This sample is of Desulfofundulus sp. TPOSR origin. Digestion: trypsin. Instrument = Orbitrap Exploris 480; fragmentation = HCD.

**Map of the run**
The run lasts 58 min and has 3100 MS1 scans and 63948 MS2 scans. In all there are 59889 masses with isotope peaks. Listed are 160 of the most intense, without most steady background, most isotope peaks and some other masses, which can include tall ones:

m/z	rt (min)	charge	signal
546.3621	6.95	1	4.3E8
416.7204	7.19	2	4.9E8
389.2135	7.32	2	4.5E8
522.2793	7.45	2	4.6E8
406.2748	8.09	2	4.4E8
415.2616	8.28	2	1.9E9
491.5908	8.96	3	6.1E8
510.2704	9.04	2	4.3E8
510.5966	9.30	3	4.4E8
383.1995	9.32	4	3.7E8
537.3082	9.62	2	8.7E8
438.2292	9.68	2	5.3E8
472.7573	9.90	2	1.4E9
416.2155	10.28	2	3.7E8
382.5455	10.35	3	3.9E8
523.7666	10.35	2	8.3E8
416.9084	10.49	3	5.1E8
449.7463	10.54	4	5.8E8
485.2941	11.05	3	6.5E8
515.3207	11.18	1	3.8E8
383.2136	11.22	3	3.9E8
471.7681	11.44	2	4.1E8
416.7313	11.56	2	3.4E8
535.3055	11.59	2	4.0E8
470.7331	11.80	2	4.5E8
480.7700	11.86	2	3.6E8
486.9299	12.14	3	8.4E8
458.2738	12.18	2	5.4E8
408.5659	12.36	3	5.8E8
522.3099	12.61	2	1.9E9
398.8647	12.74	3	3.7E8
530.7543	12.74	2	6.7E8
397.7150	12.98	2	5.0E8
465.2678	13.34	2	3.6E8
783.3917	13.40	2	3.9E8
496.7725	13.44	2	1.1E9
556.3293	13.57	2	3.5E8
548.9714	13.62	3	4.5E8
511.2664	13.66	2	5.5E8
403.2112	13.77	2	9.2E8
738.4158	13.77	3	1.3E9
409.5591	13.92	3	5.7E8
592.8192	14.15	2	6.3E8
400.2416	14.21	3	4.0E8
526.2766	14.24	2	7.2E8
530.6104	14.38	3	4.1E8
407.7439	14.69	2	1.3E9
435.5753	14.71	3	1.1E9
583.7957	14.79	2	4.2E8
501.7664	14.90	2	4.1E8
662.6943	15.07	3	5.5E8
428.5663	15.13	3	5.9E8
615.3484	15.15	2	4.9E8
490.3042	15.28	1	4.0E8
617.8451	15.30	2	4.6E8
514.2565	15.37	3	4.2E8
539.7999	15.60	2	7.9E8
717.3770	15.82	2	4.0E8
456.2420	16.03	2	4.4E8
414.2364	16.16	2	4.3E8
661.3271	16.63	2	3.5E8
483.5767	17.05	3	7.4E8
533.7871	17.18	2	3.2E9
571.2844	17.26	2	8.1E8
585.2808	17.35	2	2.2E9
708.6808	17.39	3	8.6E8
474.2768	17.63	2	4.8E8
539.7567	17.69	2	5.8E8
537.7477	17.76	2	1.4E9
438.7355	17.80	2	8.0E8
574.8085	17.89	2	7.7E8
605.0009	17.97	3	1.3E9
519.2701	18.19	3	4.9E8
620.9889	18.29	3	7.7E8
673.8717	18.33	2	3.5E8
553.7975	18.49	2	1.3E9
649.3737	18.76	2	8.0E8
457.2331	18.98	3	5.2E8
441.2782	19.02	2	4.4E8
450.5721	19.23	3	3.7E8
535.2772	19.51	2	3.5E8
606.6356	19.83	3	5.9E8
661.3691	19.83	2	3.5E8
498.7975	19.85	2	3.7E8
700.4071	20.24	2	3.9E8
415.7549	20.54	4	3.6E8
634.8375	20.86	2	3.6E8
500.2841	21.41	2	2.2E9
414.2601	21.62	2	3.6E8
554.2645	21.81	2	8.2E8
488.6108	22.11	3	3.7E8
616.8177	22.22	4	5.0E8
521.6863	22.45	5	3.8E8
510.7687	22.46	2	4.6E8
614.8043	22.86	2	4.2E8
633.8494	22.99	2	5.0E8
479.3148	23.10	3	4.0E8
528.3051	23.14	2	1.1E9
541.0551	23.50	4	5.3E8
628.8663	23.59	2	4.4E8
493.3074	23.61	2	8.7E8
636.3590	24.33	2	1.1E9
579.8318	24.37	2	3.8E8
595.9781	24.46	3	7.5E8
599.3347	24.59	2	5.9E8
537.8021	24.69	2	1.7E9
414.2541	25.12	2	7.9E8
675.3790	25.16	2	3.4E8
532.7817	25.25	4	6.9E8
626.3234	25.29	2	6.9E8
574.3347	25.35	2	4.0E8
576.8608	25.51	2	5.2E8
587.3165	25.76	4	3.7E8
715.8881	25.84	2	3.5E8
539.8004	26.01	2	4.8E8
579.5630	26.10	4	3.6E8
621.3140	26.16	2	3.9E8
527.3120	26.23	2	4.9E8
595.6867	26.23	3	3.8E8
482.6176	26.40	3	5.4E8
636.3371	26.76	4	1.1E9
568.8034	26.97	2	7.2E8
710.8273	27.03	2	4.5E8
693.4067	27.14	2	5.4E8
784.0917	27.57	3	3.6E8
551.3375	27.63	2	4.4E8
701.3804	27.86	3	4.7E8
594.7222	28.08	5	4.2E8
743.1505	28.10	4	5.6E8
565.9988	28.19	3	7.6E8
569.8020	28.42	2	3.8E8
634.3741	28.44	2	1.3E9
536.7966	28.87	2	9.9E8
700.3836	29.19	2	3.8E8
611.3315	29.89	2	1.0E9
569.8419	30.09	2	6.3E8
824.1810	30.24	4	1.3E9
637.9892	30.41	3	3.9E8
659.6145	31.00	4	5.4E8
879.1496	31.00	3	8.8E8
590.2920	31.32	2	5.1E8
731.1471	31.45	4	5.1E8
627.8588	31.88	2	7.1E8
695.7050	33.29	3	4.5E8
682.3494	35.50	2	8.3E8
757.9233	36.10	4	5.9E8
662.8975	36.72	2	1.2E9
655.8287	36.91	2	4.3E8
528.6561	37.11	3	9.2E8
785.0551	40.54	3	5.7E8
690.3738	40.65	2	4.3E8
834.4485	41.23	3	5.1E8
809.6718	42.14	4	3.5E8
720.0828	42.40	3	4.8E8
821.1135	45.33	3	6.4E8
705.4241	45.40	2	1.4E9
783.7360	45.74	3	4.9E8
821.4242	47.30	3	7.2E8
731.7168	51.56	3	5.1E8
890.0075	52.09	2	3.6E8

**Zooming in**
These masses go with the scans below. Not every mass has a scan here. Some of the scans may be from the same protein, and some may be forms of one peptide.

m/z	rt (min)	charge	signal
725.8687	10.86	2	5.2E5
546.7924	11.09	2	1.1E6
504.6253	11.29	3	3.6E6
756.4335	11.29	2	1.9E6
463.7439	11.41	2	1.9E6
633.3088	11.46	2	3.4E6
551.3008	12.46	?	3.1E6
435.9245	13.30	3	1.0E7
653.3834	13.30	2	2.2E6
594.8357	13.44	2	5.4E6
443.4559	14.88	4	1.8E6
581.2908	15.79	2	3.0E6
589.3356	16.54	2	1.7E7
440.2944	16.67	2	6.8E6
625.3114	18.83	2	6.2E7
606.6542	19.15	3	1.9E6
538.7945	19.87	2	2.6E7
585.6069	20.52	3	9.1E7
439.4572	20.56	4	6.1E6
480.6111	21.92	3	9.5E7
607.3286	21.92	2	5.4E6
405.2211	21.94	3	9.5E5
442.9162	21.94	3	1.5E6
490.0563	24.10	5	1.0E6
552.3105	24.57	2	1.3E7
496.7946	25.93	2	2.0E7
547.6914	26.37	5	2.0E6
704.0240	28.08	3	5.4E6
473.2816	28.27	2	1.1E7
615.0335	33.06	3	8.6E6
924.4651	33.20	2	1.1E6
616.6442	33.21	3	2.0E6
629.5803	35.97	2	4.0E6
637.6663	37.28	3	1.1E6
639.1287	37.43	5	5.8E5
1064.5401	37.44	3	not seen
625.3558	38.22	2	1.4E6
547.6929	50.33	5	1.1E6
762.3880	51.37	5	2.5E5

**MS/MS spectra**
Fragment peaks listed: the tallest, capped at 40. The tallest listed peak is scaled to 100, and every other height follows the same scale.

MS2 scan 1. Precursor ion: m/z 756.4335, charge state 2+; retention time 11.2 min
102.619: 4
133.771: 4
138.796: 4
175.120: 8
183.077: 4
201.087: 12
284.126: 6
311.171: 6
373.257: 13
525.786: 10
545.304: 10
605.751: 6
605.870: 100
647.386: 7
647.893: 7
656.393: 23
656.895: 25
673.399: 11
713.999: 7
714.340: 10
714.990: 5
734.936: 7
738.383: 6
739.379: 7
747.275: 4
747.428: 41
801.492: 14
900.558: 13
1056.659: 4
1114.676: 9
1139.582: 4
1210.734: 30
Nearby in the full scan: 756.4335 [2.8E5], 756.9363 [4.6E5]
Identified fragments:
175.120,y1
373.257,y3
545.304,y5
673.399,y6
801.492,y7
900.558,y8
1056.659,y10
1210.734,y12
605.870,y12 2+
656.393,y13 2+
201.087,b2
647.386,y13-H2O 2+
183.077,b2-H2O
284.126,b3-H2O
747.428,precursor-H2O 2+
311.171,PGGV internal
647.893,y13-H2O 2+ isotope
656.895,y13 2+ isotope
Top hit: EATPGGVVKKGDVVR
Probability: 99%
From: Large ribosomal subunit protein uL14 (rplN, A0A1M6G8W2, Desulfofundulus thermosubterraneus)

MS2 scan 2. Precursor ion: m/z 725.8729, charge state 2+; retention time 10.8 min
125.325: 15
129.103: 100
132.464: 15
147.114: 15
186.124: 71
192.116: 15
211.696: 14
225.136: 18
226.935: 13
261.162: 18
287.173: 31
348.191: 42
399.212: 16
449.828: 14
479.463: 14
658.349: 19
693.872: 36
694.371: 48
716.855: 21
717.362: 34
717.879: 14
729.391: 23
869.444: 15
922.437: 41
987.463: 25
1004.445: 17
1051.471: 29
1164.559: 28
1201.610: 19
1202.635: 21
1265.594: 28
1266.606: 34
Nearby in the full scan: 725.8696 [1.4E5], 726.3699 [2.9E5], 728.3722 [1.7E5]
Identified fragments:
147.114,y1
261.162,y2
348.191,y3
922.437,y8
1051.471,y9
1164.559,y10
1265.594,y11
186.124,b2
287.173,b3
658.349,b6
729.391,b7
129.103,y1-H2O
1201.610,y11-CH4SO
987.463,b9-NH3
693.872,precursor-CH4SO 2+
716.855,precursor-H2O 2+
717.362,precursor-NH3 2+
694.371,precursor-CH4SO 2+ isotope
1266.606,y11 isotope
Top hit: GKTLEEAM(+15.99)QVSNK
Probability: 90%
From: Nitrogen fixation protein NifU (SAMN02745219_02286, A0A1M6IDA3, Desulfofundulus thermosubterraneus)

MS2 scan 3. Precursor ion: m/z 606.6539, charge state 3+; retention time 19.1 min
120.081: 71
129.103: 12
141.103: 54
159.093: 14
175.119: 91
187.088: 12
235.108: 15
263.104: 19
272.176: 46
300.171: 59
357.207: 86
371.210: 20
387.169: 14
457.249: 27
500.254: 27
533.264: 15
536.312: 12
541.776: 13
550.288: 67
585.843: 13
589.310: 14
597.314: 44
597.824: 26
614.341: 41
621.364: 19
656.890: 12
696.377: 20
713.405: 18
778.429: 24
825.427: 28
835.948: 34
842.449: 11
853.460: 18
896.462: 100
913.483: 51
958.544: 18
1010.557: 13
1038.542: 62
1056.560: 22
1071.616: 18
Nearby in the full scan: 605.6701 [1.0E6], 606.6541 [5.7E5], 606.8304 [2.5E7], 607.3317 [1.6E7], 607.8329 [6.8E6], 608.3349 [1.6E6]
Identified fragments:
175.119,y1
272.176,y2
958.544,y8
1071.616,y9
536.312,y9 2+
585.843,y10 2+
621.364,y11 2+
656.890,y12 2+
778.429,y14 2+
835.948,y15 2+
263.104,b2
235.108,a2
120.081,imm F
Top hit: FDENAAVIIKDDKSPR
Probability: 99%
From: Large ribosomal subunit protein uL14 (rplN, A0A1M6G8W2, Desulfofundulus thermosubterraneus)
Another precursor seems to contribute: LWAEVPRGER (2+), giving b2 300.171, b3 371.210, b4 500.254, y5 614.341, b6 696.377, y6 713.405, y7 842.449, b9 1038.542

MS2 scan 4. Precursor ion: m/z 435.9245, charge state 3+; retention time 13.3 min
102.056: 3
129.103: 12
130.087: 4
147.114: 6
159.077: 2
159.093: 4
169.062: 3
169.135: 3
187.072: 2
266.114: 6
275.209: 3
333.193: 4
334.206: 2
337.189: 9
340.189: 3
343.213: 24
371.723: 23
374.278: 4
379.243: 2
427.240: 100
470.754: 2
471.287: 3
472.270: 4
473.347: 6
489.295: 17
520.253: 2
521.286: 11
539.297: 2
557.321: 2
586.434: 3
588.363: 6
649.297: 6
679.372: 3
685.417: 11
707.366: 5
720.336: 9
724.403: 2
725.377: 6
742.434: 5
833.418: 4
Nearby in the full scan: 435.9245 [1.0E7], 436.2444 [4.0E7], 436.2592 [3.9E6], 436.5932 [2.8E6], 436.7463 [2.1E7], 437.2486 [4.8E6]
Identified fragments:
147.114,y1
275.209,y2
374.278,y3
473.347,y4
586.434,y5
520.253,b4
649.297,b5
720.336,b6
833.418,b7
129.103,y1-H2O
130.087,y1-NH3
102.056,imm E
Top hit: FRSEEALVVKK
Probability: 90%
From: Shikimate kinase (aroK, A0A1M6GF53, Desulfofundulus thermosubterraneus)

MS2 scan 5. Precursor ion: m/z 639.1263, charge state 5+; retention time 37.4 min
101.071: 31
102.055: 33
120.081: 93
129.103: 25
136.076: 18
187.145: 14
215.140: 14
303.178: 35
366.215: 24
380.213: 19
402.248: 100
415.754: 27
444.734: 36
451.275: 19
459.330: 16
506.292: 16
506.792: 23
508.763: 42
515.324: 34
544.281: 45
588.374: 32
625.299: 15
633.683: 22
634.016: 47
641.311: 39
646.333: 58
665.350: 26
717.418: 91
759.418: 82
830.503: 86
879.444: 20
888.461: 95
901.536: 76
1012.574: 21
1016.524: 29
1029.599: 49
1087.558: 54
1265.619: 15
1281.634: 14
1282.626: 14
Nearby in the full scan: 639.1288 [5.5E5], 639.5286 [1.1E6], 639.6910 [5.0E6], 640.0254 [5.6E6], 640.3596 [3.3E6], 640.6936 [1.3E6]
Identified fragments:
303.178,y3
402.248,y4
515.324,y5
1281.634,b11
641.311,b11 2+
1265.619,b22 2+
759.418,y7-H2O
380.213,y7-H2O 2+
888.461,y9-NH3
444.734,y9-NH3 2+
102.055,a1
215.140,a2
101.071,imm Q
120.081,imm F
136.076,imm Y
Top hit: ELAKHVMEDLDPDFYQKINAGDFIVAGR
Probability: 60%
From: 3-isopropylmalate dehydratase small subunit (leuD, A0A1M6IT39, Desulfofundulus thermosubterraneus), if the peptide is right

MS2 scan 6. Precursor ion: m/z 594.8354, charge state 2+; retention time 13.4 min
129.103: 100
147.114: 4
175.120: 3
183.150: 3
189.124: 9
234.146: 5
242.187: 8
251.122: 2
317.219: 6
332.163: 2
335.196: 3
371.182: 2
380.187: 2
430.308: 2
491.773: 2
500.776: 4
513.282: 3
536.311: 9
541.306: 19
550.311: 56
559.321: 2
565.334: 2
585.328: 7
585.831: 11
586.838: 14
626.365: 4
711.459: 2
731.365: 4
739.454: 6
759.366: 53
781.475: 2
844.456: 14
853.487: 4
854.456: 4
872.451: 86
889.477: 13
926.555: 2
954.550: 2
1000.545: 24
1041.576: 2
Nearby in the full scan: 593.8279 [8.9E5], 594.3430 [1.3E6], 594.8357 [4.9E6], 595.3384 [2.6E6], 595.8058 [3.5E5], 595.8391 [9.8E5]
Identified fragments:
147.114,y1
234.146,y2
335.196,y3
513.282,b5
626.365,b6
739.454,b7
129.103,y1-H2O
711.459,a7
585.831,precursor-H2O 2+
Top hit: RAEGVLLDTSK
Probability: 90%
From: tRNA dimethylallyltransferase (miaA, A0A1M6BMI8, Desulfofundulus thermosubterraneus)

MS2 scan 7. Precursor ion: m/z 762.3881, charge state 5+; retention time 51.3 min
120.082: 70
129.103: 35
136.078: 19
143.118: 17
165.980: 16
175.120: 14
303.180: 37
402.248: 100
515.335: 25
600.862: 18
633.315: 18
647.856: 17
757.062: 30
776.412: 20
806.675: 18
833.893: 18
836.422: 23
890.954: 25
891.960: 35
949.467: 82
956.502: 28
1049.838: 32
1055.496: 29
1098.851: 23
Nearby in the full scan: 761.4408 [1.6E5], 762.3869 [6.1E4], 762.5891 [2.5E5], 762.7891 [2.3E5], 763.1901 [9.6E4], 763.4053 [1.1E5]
Identified fragments:
175.120,y1
303.180,y3
402.248,y4
515.335,y5
776.412,y14 2+
647.856,b11 2+
891.960,b15 2+
949.467,b16 2+
633.315,b16 3+
1055.496,b18 2+
120.082,imm F
136.078,imm Y
Top hit: TLDMRELAKHVMEDLDPDFYQKINAGDFIVAGR
Probability: 90%
From: 3-isopropylmalate dehydratase small subunit (leuD, A0A1M6IT39, Desulfofundulus thermosubterraneus)

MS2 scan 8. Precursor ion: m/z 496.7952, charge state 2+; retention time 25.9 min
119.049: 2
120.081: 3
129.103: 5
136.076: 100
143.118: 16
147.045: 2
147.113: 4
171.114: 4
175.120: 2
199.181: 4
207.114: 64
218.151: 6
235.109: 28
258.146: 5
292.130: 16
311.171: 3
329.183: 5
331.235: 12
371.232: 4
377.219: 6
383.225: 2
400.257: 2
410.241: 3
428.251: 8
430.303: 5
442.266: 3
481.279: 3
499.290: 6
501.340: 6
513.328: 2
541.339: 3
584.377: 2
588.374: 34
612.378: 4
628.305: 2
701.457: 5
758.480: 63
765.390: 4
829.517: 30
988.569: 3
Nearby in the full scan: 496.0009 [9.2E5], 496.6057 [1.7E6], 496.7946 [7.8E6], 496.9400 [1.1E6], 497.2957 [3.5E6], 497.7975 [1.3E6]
Identified fragments:
147.113,y1
218.151,y2
331.235,y3
430.303,y4
501.340,y5
588.374,y6
701.457,y7
758.480,y8
829.517,y9
235.109,b2
292.130,b3
129.103,y1-H2O
371.232,y8-NH3 2+
207.114,a2
143.118,GI-CO internal
171.114,GI internal
258.146,GIS internal
329.183,AGIS internal
136.076,imm Y
Top hit: YAGISAVLAK
Probability: 99%
From: 3-isopropylmalate dehydratase small subunit (leuD, A0A1M6IT39, Desulfofundulus thermosubterraneus)

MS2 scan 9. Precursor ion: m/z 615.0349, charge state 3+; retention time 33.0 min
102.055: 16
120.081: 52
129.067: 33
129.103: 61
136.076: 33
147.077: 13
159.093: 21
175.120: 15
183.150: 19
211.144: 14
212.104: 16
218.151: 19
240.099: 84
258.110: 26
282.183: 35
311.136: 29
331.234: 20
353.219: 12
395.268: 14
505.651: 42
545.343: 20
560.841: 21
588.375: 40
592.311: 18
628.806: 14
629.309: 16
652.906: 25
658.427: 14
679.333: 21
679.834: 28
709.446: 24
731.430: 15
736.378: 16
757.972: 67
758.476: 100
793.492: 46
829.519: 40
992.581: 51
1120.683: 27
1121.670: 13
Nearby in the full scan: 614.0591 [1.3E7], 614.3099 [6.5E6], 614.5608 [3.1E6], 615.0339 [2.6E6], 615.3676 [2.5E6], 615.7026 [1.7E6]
Against scan 8, this peptide measures about 850.51 Da heavier. The peaks in common include that scan's y2, y3, y6, y8 and y9.
Identified fragments:
218.151,y2
331.234,y3
588.375,y6
758.476,y8
829.519,y9
992.581,y10
1120.683,y11
560.841,y11 2+
652.906,y13 2+
709.446,y14 2+
757.972,y15 2+
505.651,y15 3+
793.492,y16 2+
258.110,b2
129.103,y1-H2O
240.099,b2-H2O
311.136,b3-H2O
592.311,b6-H2O
102.055,a1
129.067,AG internal
183.150,PL-CO internal
211.144,PL internal
282.183,APL internal
353.219,APLA internal
395.268,PLAI internal
136.076,imm Y
Top hit: EQAPLAIKYAGISAVLAK
Probability: 90%
From: 3-isopropylmalate dehydratase small subunit (leuD, A0A1M6IT39, Desulfofundulus thermosubterraneus)

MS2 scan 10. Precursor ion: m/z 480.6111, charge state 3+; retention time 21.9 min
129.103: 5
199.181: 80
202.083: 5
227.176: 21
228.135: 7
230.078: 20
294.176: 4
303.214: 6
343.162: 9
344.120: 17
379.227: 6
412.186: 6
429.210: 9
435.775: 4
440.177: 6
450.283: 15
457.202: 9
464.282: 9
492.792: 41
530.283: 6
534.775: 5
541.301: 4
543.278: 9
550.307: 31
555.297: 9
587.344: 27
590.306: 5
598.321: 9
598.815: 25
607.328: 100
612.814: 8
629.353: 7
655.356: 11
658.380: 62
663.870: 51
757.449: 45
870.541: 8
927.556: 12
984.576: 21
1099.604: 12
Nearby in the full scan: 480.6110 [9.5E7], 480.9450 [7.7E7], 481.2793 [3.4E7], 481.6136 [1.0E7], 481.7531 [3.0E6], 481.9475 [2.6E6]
Identified fragments:
303.214,y2
450.283,y3
587.344,y4
294.176,y4 2+
658.380,y5
757.449,y6
379.227,y6 2+
870.541,y7
435.775,y7 2+
927.556,y8
464.282,y8 2+
984.576,y9
492.792,y9 2+
1099.604,y10
550.307,y10 2+
607.328,y11 2+
663.870,y12 2+
227.176,b2
129.103,y1-H2O
541.301,y10-H2O 2+
598.321,y11-H2O 2+
598.815,y11-NH3 2+
655.356,y12-NH3 2+
199.181,a2
202.083,ND-CO internal
228.135,LN internal
230.078,ND internal
343.162,LND internal
344.120,NDGG internal
Top hit: ILNDGGLVAHFRK
Probability: 99%
From: 3-isopropylmalate dehydratase small subunit (leuD, A0A1M6IT39, Desulfofundulus thermosubterraneus)

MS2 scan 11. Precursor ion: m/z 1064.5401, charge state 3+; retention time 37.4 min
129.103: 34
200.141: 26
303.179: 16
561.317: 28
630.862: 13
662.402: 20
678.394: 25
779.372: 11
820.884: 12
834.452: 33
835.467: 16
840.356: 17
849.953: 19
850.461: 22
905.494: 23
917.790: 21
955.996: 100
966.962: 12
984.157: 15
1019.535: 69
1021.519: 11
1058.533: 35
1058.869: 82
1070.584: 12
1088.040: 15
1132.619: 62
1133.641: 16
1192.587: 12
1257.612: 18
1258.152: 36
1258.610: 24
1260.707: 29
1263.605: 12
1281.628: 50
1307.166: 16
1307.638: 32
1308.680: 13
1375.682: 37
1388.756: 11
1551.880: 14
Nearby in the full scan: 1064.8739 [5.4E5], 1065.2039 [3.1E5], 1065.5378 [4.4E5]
Identified fragments:
303.179,y3
662.402,y6
834.452,y8
905.494,y9
1019.535,y10
1132.619,y11
1260.707,y12
630.862,y12 2+
1388.756,y13
849.953,y15 2+
955.996,y17 2+
1257.612,y22 2+
1307.166,y23 2+
1375.682,y24 2+
1021.519,y27 3+
678.394,b6
1281.628,b11
820.884,b14 2+
561.317,b5-H2O
1263.605,b11-H2O
1058.533,precursor-H2O 3+
1058.869,precursor-NH3 3+
200.141,AK internal
779.372,PDFYQK internal
850.461,y15 2+ isotope
Top hit: ELAKHVMEDLDPDFYQKINAGDFIVAGR
Probability: 90%
From: 3-isopropylmalate dehydratase small subunit (leuD, A0A1M6IT39, Desulfofundulus thermosubterraneus)

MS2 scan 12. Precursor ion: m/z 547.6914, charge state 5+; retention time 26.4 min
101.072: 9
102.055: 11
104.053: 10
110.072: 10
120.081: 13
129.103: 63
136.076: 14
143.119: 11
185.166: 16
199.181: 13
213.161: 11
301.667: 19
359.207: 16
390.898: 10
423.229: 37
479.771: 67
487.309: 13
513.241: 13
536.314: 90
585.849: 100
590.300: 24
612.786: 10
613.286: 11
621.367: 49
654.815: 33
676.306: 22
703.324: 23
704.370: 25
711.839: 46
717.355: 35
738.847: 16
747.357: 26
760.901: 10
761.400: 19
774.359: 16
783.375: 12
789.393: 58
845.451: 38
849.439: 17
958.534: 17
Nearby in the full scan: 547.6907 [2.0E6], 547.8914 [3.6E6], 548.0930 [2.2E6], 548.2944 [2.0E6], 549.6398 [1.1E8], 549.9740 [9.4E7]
Compared with scan 3, this peptide measures about 916.48 Da heavier. Recurring here: that scan's y8, y9 2+, y10 2+ and y11 2+.
Identified fragments:
359.207,y3
301.667,y5 2+
717.355,y6
845.451,y7
423.229,y7 2+
958.534,y8
479.771,y8 2+
536.314,y9 2+
585.849,y10 2+
390.898,y10 3+
621.367,y11 2+
513.241,b5
676.306,b6
789.393,b7
590.300,b10 2+
654.815,b11 2+
711.839,b12 2+
747.357,b13 2+
703.324,b12-NH3 2+
738.847,b13-NH3 2+
774.359,b14-NH3 2+
761.400,a7
185.166,VI-CO internal
213.161,VI internal
102.055,imm E
120.081,imm F
136.076,imm Y
Top hit: RPDGSYIKFDENAAVIIKDDKSPR
Probability: 99%
From: Large ribosomal subunit protein uL14 (rplN, A0A1M6G8W2, Desulfofundulus thermosubterraneus)

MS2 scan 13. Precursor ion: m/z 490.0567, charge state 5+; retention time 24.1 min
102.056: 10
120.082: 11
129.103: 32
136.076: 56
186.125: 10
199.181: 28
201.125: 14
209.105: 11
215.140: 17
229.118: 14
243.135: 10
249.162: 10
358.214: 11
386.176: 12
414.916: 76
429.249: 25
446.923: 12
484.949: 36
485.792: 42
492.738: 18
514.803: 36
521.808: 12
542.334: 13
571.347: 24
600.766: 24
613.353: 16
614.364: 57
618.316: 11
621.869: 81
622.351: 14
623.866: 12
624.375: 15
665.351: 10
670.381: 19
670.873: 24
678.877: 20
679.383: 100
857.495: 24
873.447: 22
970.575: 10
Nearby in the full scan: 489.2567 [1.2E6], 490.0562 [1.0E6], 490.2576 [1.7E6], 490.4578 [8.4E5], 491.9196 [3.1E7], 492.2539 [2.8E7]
Identified fragments:
857.495,y7
429.249,y7 2+
970.575,y8
485.792,y8 2+
542.334,y9 2+
623.866,y10 2+
209.105,b2
386.176,b7 2+
600.766,b11 2+
129.103,y1-H2O
120.082,imm F
136.076,imm Y
Top hit: AHKFGDDVNTDYIISGKYKFK
Probability: 90%
From: 3-isopropylmalate dehydratase small subunit (leuD, A0A1M6IT39, Desulfofundulus thermosubterraneus)

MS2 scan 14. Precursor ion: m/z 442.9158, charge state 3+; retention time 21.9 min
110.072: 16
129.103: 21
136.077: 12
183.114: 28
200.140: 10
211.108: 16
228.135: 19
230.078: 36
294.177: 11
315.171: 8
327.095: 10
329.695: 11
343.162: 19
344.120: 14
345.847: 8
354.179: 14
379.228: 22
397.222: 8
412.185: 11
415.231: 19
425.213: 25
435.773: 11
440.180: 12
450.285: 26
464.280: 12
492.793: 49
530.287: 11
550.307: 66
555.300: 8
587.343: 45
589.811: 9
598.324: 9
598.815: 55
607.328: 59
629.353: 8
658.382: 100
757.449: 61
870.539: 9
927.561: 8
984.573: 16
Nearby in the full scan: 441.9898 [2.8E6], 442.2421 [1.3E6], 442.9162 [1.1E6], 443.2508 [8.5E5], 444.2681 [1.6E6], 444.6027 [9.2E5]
Compared with scan 10, this peptide measures about 113.09 Da lighter. The two peak together, so the shorter may have broken off the longer in the ion source. Shared peaks include that scan's y7, y7 2+, y8, y8 2+, y9, y9 2+, y10 2+ and y11 2+.
Identified fragments:
450.285,y3
587.343,y4
294.177,y4 2+
658.382,y5
329.695,y5 2+
757.449,y6
379.228,y6 2+
870.539,y7
435.773,y7 2+
927.561,y8
464.280,y8 2+
984.573,y9
492.793,y9 2+
550.307,y10 2+
607.328,y11 2+
228.135,b2
343.162,b3
129.103,y1-H2O
598.324,y11-H2O 2+
598.815,y11-NH3 2+
211.108,b2-NH3
440.180,b5-NH3
200.140,a2
315.171,a3
230.078,ND internal
344.120,NDGG internal
110.072,imm H
Top hit: LNDGGLVAHFRK
Probability: 99%
From: 3-isopropylmalate dehydratase small subunit (leuD, A0A1M6IT39, Desulfofundulus thermosubterraneus)

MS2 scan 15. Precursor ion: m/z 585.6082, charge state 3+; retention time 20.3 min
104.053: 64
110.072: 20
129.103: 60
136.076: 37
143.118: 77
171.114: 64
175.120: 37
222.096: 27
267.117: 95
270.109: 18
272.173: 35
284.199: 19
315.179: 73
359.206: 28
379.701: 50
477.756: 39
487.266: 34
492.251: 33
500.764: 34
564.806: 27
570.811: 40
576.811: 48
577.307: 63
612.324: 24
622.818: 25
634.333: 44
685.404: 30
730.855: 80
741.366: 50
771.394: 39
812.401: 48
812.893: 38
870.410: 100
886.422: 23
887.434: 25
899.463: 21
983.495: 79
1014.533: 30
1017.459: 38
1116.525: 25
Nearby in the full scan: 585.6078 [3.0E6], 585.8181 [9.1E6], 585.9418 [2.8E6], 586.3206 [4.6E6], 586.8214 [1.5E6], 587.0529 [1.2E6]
Identified fragments:
175.120,y1
272.173,y2
487.266,y4
634.333,y5
771.394,y6
886.422,y7
1017.459,y8
1116.525,y9
622.818,y10 2+
730.855,y12 2+
267.117,a2
104.053,imm M
110.072,imm H
136.076,imm Y
Top hit: MYSEKVMDHFTNPR
Probability: 99%
From: Nitrogen fixation protein NifU (SAMN02745219_02286, A0A1M6IDA3, Desulfofundulus thermosubterraneus)

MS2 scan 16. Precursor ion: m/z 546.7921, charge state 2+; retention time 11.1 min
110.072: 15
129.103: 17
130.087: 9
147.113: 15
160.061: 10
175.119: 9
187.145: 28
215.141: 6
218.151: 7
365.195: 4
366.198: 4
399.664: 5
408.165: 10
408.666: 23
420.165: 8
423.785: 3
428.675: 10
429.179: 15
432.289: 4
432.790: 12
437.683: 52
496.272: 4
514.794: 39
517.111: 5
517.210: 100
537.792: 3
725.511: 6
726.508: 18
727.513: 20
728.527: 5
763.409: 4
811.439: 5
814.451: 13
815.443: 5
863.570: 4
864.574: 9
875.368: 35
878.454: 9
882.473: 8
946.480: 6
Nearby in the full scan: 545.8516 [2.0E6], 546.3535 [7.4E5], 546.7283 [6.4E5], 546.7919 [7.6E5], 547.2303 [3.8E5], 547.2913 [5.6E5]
Identified fragments:
147.113,y1
218.151,y2
763.409,y6
878.454,y7
496.272,y8 2+
215.141,b2
946.480,b8
129.103,y1-H2O
130.087,y1-NH3
814.451,y7-CH4SO
811.439,b7-CH4SO
882.473,b8-CH4SO
187.145,a2
514.794,precursor-CH4SO 2+
537.792,precursor-H2O 2+
Top hit: TLDM(+15.99)RELAK
Probability: 99%
From: 3-isopropylmalate dehydratase small subunit (leuD, A0A1M6IT39, Desulfofundulus thermosubterraneus)

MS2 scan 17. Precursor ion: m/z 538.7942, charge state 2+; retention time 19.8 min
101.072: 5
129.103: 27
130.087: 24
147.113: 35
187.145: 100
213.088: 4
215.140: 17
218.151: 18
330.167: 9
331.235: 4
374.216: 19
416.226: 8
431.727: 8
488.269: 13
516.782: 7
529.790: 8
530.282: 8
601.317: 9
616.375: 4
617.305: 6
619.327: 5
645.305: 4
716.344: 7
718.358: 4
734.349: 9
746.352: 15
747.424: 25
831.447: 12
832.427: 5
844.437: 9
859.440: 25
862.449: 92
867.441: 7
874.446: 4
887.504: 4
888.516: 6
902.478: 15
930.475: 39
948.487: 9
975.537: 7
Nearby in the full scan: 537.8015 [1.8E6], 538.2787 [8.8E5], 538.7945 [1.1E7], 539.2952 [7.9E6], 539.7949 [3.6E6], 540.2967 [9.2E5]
Against scan 16, the neutral mass is about 16.00 Da lighter. Recurring here: scan 16's b2, y1 and y2. Shifted by that mass, divided by the ion's charge: that scan's b8 to 930.475, y6 to 747.424, y7 to 862.449, y8 2+ to 488.269.
Identified fragments:
147.113,y1
218.151,y2
331.235,y3
616.375,y5
747.424,y6
374.216,y6 2+
862.449,y7
431.727,y7 2+
975.537,y8
488.269,y8 2+
215.140,b2
330.167,b3
617.305,b5
746.352,b6
859.440,b7
930.475,b8
129.103,y1-H2O
130.087,y1-NH3
844.437,y7-H2O
187.145,a2
718.358,a6
831.447,a7
902.478,a8
529.790,precursor-H2O 2+
530.282,precursor-NH3 2+
Top hit: TLDMRELAK
Probability: 99%
From: 3-isopropylmalate dehydratase small subunit (leuD, A0A1M6IT39, Desulfofundulus thermosubterraneus)

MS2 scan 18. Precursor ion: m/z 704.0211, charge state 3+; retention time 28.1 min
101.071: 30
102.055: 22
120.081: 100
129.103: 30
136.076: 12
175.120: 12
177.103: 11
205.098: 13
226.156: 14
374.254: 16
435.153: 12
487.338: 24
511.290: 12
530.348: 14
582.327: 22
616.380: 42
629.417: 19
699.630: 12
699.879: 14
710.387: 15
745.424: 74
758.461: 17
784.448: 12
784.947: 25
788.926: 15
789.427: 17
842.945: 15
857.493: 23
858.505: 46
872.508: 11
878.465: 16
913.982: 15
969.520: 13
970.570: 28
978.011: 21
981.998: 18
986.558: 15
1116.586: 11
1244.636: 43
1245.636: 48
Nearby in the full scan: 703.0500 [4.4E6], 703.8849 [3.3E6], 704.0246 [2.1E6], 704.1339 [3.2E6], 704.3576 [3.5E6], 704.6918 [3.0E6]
Identified fragments:
857.493,y7
970.570,y8
788.926,y13 2+
981.998,y17 2+
205.098,b2
435.153,b4
129.103,y1-H2O
177.103,a2
120.081,imm F
136.076,imm Y
789.427,y13 2+ isotope
Top hit: FGDDVNTDYIISGKYKFK
Probability: 90%
From: 3-isopropylmalate dehydratase small subunit (leuD, A0A1M6IT39, Desulfofundulus thermosubterraneus)

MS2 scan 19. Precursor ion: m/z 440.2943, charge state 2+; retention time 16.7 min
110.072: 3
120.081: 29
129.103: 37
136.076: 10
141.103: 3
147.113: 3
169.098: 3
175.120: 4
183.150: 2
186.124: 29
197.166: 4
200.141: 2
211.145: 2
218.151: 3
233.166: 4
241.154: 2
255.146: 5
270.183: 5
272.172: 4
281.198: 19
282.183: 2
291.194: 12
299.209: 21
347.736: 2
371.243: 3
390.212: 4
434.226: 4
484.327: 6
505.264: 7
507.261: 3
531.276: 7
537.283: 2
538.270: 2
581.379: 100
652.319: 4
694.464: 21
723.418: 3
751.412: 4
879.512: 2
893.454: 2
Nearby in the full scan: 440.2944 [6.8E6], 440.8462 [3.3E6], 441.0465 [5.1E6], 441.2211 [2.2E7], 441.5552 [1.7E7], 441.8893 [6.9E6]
Identified fragments:
175.120,y1
272.172,y2
371.243,y3
484.327,y4
581.379,y5
291.194,y5 2+
694.464,y6
347.736,y6 2+
186.124,b2
299.209,b3
255.146,y2-NH3
169.098,b2-NH3
281.198,b3-H2O
282.183,b3-NH3
183.150,LP-CO internal
211.145,LP internal
Top hit: GKLPLVPR
Probability: 99%
From: Heterodisulfide reductase subunit C (SAMN02745219_00998, A0A1M6DTW5, Desulfofundulus thermosubterraneus)

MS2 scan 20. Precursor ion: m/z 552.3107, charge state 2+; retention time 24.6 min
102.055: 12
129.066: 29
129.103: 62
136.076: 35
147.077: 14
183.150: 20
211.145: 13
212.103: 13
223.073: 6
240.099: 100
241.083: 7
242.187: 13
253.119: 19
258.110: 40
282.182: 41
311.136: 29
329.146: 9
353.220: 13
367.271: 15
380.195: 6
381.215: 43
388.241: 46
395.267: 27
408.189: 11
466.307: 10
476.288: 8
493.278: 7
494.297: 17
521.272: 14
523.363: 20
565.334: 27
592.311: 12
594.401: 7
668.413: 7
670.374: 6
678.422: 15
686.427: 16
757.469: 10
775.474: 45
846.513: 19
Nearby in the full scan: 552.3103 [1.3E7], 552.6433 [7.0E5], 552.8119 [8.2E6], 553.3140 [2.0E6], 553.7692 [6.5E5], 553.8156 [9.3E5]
Compared with scan 9, the neutral mass is about 739.48 Da lighter. Shared peaks include that scan's b2. Moved by the same mass, divided by the ion's charge: that scan's y11 to 381.215 (y3 here), y15 2+ to 388.241 (y7 2+ here).
Identified fragments:
253.119,y2
381.215,y3
494.297,y4
565.334,y5
678.422,y6
775.474,y7
388.241,y7 2+
846.513,y8
258.110,b2
329.146,b3
476.288,y4-H2O
240.099,b2-H2O
241.083,b2-NH3
311.136,b3-H2O
408.189,b4-H2O
521.272,b5-H2O
592.311,b6-H2O
102.055,a1
183.150,PL-CO internal
211.145,PL internal
242.187,IK internal
282.182,APL internal
353.220,APLA internal
395.267,PLAI internal
523.363,PLAIK internal
686.427,PLAIKY internal
136.076,imm Y
Top hit: EQAPLAIKYA
Probability: 99%
From: 3-isopropylmalate dehydratase small subunit (leuD, A0A1M6IT39, Desulfofundulus thermosubterraneus)

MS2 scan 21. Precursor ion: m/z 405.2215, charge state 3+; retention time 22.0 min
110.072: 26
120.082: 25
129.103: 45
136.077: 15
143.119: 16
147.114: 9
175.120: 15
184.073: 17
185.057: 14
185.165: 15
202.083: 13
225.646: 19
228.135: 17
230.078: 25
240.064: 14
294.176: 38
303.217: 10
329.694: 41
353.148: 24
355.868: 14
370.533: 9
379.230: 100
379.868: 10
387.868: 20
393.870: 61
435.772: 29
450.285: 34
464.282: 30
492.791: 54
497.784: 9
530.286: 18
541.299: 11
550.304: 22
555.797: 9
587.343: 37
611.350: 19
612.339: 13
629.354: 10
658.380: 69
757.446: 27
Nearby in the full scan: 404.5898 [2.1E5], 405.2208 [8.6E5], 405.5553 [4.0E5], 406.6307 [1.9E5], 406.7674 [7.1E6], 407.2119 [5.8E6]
Against scan 14, the neutral mass is about 113.08 Da lighter. The two peak together, so the shorter may have broken off the longer in the ion source. Shared peaks include scan 14's y5, y5 2+, y6, y6 2+, y7 2+, y8 2+, y9 2+ and y10 2+. Shifted by that mass: that scan's b3 to 230.078 (b2 here).
Identified fragments:
147.114,y1
303.217,y2
450.285,y3
225.646,y3 2+
587.343,y4
294.176,y4 2+
658.380,y5
329.694,y5 2+
757.446,y6
379.230,y6 2+
435.772,y7 2+
464.282,y8 2+
492.791,y9 2+
550.304,y10 2+
230.078,b2
129.103,y1-H2O
541.299,y10-H2O 2+
202.083,a2
228.135,GGL internal
110.072,imm H
120.082,imm F
Top hit: NDGGLVAHFRK
Probability: 99%
From: 3-isopropylmalate dehydratase small subunit (leuD, A0A1M6IT39, Desulfofundulus thermosubterraneus)

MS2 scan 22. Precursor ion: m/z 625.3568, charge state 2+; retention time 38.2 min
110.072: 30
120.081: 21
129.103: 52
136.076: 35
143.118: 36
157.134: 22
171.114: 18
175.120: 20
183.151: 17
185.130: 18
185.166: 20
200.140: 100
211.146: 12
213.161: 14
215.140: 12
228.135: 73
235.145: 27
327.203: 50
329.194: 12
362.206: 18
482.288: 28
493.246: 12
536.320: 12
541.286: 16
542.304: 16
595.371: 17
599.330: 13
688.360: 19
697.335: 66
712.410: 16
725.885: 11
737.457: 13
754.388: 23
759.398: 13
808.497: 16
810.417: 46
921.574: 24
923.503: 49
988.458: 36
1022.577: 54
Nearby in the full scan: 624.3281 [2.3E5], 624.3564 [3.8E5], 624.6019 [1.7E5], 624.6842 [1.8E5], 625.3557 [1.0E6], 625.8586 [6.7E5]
Identified fragments:
362.206,y4
493.246,y5
697.335,y7
810.417,y8
923.503,y9
1022.577,y10
228.135,b2
327.203,b3
129.103,y1-H2O
200.140,a2
143.118,IG-CO internal
171.114,IG internal
185.166,IV-CO internal
213.161,IV internal
120.081,imm F
Top hit: NIVLIGFMGTGK
Probability: 99%
From: Shikimate kinase (aroK, A0A1M6GF53, Desulfofundulus thermosubterraneus)

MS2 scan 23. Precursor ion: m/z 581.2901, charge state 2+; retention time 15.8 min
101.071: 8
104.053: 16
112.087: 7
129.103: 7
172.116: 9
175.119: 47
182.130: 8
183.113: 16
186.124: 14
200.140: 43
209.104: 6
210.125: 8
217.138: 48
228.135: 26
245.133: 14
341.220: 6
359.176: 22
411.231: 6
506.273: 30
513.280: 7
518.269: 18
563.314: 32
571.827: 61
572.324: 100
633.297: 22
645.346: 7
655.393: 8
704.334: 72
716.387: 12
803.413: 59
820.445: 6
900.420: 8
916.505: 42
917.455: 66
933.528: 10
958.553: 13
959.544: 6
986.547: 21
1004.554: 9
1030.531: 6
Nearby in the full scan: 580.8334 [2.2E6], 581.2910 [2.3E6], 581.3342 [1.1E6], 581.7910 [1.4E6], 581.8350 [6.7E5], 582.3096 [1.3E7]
Identified fragments:
175.119,y1
518.269,y5
633.297,y6
704.334,y7
917.455,y9
1030.531,y10
245.133,b2
359.176,b3
900.420,y9-NH3
217.138,a2
200.140,LN-CO internal
228.135,LN internal
104.053,imm M
112.087,imm R-NH3
Top hit: MLNVADNTGAR
Probability: 99%
From: Large ribosomal subunit protein uL14 (rplN, A0A1M6G8W2, Desulfofundulus thermosubterraneus)

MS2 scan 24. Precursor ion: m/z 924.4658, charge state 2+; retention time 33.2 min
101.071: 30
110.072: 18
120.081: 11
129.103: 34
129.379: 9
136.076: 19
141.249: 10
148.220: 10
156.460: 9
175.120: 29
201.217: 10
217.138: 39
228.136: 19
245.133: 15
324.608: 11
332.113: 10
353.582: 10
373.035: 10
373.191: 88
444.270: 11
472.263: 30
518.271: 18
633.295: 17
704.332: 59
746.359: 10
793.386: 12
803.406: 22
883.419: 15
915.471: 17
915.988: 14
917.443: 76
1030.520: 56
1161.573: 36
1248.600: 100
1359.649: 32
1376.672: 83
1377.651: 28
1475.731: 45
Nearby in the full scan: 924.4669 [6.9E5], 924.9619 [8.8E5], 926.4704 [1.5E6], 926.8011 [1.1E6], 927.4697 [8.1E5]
Compared with scan 23, the neutral mass is about 686.35 Da heavier. Recurring here: that scan's b2, y1, y5, y6, y7, y9 and y10.
Identified fragments:
175.120,y1
518.271,y5
633.295,y6
704.332,y7
803.406,y8
917.443,y9
1030.520,y10
1161.573,y11
1248.600,y12
1376.672,y13
1475.731,y14
245.133,b2
373.191,b3
472.263,b4
1359.649,y13-NH3
793.386,y15-H2O 2+
217.138,a2
915.471,precursor-H2O 2+
228.136,QV internal
101.071,imm Q
Top hit: MIQVQSMLNVADNTGAR
Probability: 99%
From: Large ribosomal subunit protein uL14 (rplN, A0A1M6G8W2, Desulfofundulus thermosubterraneus)

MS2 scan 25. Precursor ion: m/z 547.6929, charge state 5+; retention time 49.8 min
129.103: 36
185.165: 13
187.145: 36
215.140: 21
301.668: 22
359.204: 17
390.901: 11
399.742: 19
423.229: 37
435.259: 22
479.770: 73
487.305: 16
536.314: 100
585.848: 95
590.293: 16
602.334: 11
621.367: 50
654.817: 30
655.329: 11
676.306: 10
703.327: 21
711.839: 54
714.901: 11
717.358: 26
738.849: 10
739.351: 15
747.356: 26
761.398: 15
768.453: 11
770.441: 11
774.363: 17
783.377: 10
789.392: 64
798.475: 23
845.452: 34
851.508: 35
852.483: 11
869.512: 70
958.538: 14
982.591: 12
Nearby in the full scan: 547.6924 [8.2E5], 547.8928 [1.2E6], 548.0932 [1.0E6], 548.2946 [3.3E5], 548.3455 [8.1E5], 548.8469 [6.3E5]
Same precursor as scan 12, but 23 min later. Shared peaks include scan 12's y7, y7 2+, y8, y8 2+, y9 2+, y10 2+, y10 3+ and y11 2+.
Identified fragments:
359.204,y3
487.305,y4
602.334,y5
301.668,y5 2+
717.358,y6
845.452,y7
423.229,y7 2+
958.538,y8
479.770,y8 2+
536.314,y9 2+
585.848,y10 2+
390.901,y10 3+
621.367,y11 2+
676.306,b6
789.392,b7
590.293,b10 2+
654.817,b11 2+
711.839,b12 2+
747.356,b13 2+
703.327,b12-NH3 2+
738.849,b13-NH3 2+
774.363,b14-NH3 2+
761.398,a7
739.351,b13-NH3 2+ isotope
Top hit: RPDGSYIKFDENAAVIIKDDKSPR
Probability: 99%
From: Large ribosomal subunit protein uL14 (rplN, A0A1M6G8W2, Desulfofundulus thermosubterraneus)

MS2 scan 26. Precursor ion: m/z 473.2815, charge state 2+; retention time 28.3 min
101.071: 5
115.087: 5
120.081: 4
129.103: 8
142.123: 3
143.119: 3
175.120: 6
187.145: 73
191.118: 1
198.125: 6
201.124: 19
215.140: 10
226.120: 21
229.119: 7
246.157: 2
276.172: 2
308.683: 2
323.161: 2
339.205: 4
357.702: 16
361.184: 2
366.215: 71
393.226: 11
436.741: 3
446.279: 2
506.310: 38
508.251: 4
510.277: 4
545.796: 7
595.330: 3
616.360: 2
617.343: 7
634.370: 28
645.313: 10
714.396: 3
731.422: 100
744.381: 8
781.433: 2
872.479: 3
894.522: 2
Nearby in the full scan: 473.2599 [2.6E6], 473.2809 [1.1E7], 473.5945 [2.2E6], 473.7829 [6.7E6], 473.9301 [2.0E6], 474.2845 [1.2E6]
Identified fragments:
175.120,y1
246.157,y2
393.226,y3
506.310,y4
634.370,y5
731.422,y6
366.215,y6 2+
215.140,b2
617.343,y5-NH3
714.396,y6-NH3
357.702,y6-NH3 2+
187.145,a2
198.125,PQ-CO internal
226.120,PQ internal
339.205,IPQ internal
101.071,imm Q
120.081,imm F
Top hit: TIPQIFAR
Probability: 65%
Lower-ranked matches: TIPQLFAR (confidence 35%)
Leucine and isoleucine cannot be told apart here.
From: Shikimate kinase (aroK, A0A1M6GF53, Desulfofundulus thermosubterraneus)
Another precursor seems to contribute: DLVAFKVHFGER (3+), giving b2 229.119, y3 361.184, y4 508.251, y5 645.313, y6 744.381, y7 872.479

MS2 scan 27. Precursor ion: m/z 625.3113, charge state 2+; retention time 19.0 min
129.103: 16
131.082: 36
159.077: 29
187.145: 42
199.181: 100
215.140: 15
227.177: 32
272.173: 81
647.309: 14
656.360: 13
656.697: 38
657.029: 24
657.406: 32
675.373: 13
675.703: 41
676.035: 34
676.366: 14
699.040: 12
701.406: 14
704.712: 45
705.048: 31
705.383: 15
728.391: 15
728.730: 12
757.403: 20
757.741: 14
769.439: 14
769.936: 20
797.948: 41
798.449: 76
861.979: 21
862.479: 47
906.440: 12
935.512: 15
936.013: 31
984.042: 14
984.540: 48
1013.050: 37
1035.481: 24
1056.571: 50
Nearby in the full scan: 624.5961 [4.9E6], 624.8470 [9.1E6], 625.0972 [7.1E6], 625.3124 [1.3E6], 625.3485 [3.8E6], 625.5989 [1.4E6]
Identified fragments:
906.440,y8
1035.481,y9
215.140,b2
129.103,y1-H2O
187.145,a2
Top hit: TLEEAMQVSNK
Probability: 60%
From: Nitrogen fixation protein NifU (SAMN02745219_02286, A0A1M6IDA3, Desulfofundulus thermosubterraneus), if the peptide is right

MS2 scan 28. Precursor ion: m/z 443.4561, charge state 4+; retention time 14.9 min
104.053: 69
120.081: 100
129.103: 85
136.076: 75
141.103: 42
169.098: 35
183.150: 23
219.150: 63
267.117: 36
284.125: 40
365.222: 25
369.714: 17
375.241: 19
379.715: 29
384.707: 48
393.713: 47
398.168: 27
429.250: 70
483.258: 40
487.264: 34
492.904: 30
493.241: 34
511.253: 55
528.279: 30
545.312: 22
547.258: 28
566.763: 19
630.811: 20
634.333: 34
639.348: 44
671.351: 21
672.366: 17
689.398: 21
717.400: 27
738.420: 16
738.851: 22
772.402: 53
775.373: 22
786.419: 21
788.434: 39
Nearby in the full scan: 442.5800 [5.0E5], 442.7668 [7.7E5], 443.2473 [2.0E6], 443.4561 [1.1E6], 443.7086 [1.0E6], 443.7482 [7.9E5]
Relative to scan 15, this peptide measures about 15.99 Da heavier. The peaks in common include that scan's y4 and y5. Moved by the same mass, divided by the ion's charge: scan 15's y10 2+ to 630.811, y12 2+ to 738.851.
Identified fragments:
487.264,y4
634.333,y5
566.763,y9 2+
630.811,y10 2+
738.851,y12 2+
492.904,y12 3+
547.258,y13 3+
267.117,a2
104.053,imm M
120.081,imm F
136.076,imm Y
493.241,y12 3+ isotope
Top hit: MYSEKVM(+15.99)DHFTNPR
Probability: 90%
From: Nitrogen fixation protein NifU (SAMN02745219_02286, A0A1M6IDA3, Desulfofundulus thermosubterraneus)

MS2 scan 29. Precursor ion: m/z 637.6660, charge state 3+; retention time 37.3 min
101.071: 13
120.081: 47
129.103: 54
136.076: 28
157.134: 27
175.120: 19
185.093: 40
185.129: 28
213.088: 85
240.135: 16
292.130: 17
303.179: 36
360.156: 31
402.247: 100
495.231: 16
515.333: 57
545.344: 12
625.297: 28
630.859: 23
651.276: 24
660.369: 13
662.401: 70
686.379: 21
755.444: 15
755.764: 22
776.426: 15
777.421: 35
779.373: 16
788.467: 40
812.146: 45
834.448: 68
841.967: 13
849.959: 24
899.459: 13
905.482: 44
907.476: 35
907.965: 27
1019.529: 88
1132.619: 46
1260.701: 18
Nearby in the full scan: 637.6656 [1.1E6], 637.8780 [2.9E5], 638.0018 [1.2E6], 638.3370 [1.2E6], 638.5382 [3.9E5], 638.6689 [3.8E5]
Compared with scan 11, the neutral mass is about 1280.62 Da lighter. Shared peaks include scan 11's y6, y8, y9, y10, y11, y12, y12 2+ and y15 2+.
Identified fragments:
175.120,y1
303.179,y3
402.247,y4
515.333,y5
662.401,y6
777.421,y7
834.448,y8
905.482,y9
1019.529,y10
1132.619,y11
1260.701,y12
630.859,y12 2+
776.426,y14 2+
849.959,y15 2+
907.476,y16 2+
213.088,b2
360.156,b3
651.276,b5
779.373,b6
625.297,b11 2+
686.379,y13-NH3 2+
185.093,a2
292.130,YQ internal
101.071,imm Q
120.081,imm F
136.076,imm Y
Top hit: PDFYQKINAGDFIVAGR
Probability: 99%
From: 3-isopropylmalate dehydratase small subunit (leuD, A0A1M6IT39, Desulfofundulus thermosubterraneus)

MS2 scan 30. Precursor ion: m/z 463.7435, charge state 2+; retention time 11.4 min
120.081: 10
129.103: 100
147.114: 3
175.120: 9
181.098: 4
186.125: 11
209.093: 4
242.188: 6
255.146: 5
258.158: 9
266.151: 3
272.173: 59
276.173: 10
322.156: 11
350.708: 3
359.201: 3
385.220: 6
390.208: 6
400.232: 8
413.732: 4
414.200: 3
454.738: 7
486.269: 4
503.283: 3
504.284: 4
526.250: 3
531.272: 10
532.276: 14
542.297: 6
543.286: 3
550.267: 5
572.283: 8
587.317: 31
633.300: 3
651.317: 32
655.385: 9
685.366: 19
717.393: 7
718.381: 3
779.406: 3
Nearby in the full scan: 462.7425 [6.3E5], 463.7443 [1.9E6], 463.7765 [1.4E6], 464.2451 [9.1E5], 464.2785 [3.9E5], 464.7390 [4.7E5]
Identified fragments:
175.120,y1
322.156,y2
550.267,y4
651.317,y5
779.406,y6
390.208,y6 2+
276.173,b2
486.269,y4-CH4SO
633.300,y5-H2O
258.158,b2-H2O
587.317,b5-H2O
454.738,precursor-H2O 2+
120.081,imm F
Top hit: FKTLDM(+15.99)R
Probability: 99%
From: 3-isopropylmalate dehydratase small subunit (leuD, A0A1M6IT39, Desulfofundulus thermosubterraneus)

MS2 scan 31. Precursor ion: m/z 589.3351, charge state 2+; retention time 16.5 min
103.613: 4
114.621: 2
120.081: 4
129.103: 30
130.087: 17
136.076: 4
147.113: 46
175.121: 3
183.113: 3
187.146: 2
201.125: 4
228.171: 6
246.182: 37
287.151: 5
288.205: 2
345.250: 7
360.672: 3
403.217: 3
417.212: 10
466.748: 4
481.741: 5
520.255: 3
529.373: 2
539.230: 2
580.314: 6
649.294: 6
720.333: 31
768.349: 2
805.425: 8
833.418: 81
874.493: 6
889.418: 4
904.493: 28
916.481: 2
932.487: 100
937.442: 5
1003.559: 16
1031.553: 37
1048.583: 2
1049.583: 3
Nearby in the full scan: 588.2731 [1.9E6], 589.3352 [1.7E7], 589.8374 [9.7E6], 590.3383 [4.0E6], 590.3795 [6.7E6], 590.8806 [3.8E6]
Against scan 4, this peptide measures about 128.10 Da lighter. Shared peaks include that scan's b4, b5, b6, b7 and y1. Moved by the same mass: that scan's y3 to 246.182 (y2 here), y4 to 345.250 (y3 here).
Identified fragments:
147.113,y1
246.182,y2
345.250,y3
529.373,y5
874.493,y8
520.255,b4
649.294,b5
720.333,b6
360.672,b6 2+
833.418,b7
417.212,b7 2+
932.487,b8
466.748,b8 2+
1031.553,b9
129.103,y1-H2O
130.087,y1-NH3
228.171,y2-H2O
287.151,b2-NH3
805.425,a7
904.493,a8
1003.559,a9
120.081,imm F
Top hit: FRSEEALVVK
Probability: 99%
From: Shikimate kinase (aroK, A0A1M6GF53, Desulfofundulus thermosubterraneus)

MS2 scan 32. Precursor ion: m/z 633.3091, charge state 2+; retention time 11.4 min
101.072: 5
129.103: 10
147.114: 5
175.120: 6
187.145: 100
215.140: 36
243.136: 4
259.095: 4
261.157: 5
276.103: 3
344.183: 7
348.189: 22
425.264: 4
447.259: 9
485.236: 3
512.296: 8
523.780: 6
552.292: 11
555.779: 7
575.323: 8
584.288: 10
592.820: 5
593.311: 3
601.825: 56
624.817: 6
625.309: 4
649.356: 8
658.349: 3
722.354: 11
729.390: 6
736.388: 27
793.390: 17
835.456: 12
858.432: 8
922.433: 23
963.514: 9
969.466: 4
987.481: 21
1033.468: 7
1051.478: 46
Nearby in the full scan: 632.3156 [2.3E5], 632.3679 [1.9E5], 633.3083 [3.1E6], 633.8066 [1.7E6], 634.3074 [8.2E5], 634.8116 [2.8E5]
Compared with scan 2, this peptide measures about 185.13 Da lighter. The peaks in common include scan 2's y1, y2, y3, y8 and y9.
Identified fragments:
147.114,y1
261.157,y2
348.189,y3
447.259,y4
575.323,y5
722.354,y6
793.390,y7
922.433,y8
1051.478,y9
215.140,b2
344.183,b3
129.103,y1-H2O
729.390,y7-CH4SO
858.432,y8-CH4SO
987.481,y9-CH4SO
1033.468,y9-H2O
187.145,a2
243.136,LE internal
259.095,EE internal
276.103,M(+15.99)Q internal
101.072,imm Q
Top hit: TLEEAM(+15.99)QVSNK
Probability: 99%
From: Nitrogen fixation protein NifU (SAMN02745219_02286, A0A1M6IDA3, Desulfofundulus thermosubterraneus)

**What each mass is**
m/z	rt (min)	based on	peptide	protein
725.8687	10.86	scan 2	GKTLEEAM(+15.99)QVSNK	Nitrogen fixation protein NifU (A0A1M6IDA3)
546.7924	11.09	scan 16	TLDM(+15.99)RELAK	leuD
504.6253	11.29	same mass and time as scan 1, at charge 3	EATPGGVVKKGDVVR	rplN
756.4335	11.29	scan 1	EATPGGVVKKGDVVR	rplN
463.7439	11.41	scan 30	FKTLDM(+15.99)R	leuD
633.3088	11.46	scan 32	TLEEAM(+15.99)QVSNK	Nitrogen fixation protein NifU (A0A1M6IDA3)
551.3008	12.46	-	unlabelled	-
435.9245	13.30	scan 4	FRSEEALVVKK	aroK
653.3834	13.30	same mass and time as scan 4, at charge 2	FRSEEALVVKK	aroK
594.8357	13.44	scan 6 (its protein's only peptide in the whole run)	RAEGVLLDTSK	miaA (rests on one peptide)
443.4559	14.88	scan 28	MYSEKVM(+15.99)DHFTNPR	Nitrogen fixation protein NifU (A0A1M6IDA3)
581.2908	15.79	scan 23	MLNVADNTGAR	rplN
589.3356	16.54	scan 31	FRSEEALVVK	aroK
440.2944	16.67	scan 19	GKLPLVPR	Heterodisulfide reductase subunit C (A0A1M6DTW5)
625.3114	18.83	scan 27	TLEEAMQVSNK (uncertain)	Nitrogen fixation protein NifU (A0A1M6IDA3), if the peptide is right
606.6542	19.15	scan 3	FDENAAVIIKDDKSPR	rplN
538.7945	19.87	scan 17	TLDMRELAK	leuD
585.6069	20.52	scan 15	MYSEKVMDHFTNPR	Nitrogen fixation protein NifU (A0A1M6IDA3)
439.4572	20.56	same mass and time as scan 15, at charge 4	MYSEKVMDHFTNPR	Nitrogen fixation protein NifU (A0A1M6IDA3)
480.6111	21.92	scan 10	ILNDGGLVAHFRK	leuD
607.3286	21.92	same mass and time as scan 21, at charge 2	NDGGLVAHFRK	leuD
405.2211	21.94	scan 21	NDGGLVAHFRK	leuD
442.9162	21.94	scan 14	LNDGGLVAHFRK	leuD
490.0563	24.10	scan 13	AHKFGDDVNTDYIISGKYKFK	leuD
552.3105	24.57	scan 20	EQAPLAIKYA	leuD
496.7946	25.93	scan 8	YAGISAVLAK	leuD
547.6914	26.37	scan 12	RPDGSYIKFDENAAVIIKDDKSPR	rplN
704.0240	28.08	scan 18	FGDDVNTDYIISGKYKFK	leuD
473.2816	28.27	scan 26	TIPQIFAR (I or L uncertain)	aroK
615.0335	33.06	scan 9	EQAPLAIKYAGISAVLAK	leuD
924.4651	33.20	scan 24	MIQVQSMLNVADNTGAR	rplN
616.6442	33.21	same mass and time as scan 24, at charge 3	MIQVQSMLNVADNTGAR	rplN
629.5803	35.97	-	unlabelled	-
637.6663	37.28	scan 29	PDFYQKINAGDFIVAGR	leuD
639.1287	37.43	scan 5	ELAKHVMEDLDPDFYQKINAGDFIVAGR (uncertain)	leuD, if the peptide is right
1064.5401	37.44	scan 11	ELAKHVMEDLDPDFYQKINAGDFIVAGR	leuD
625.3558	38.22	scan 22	NIVLIGFMGTGK	aroK
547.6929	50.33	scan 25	RPDGSYIKFDENAAVIIKDDKSPR	rplN
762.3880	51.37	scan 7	TLDMRELAKHVMEDLDPDFYQKINAGDFIVAGR	leuD

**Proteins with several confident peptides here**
- Scans 1, 3, 12, 23, 24 and 25: 5 peptides of Large ribosomal subunit protein uL14 (rplN, A0A1M6G8W2, Desulfofundulus thermosubterraneus). These scans cover residues 1-17, 45-59 and 71-94 of its 122 residues.
- Scans 2, 15, 28 and 32: 3 peptides of Nitrogen fixation protein NifU (SAMN02745219_02286, A0A1M6IDA3, Desulfofundulus thermosubterraneus). These scans cover residues 1-14 and 74-86 of its 125 residues. Scan 27 may belong here too.
- Scans 4, 22, 26 and 31: 4 peptides of Shikimate kinase (aroK, A0A1M6GF53, Desulfofundulus thermosubterraneus). These scans cover residues 3-14, 43-50 and 56-66 of its 172 residues.
- Scans 7, 8, 9, 10, 11, 13, 14, 16, 17, 18, 20, 21, 29 and 30: 13 peptides of 3-isopropylmalate dehydratase small subunit (leuD, A0A1M6IT39, Desulfofundulus thermosubterraneus). These scans cover residues 7-60, 69-86 and 147-159 of its 166 residues. Scan 5 may belong here too.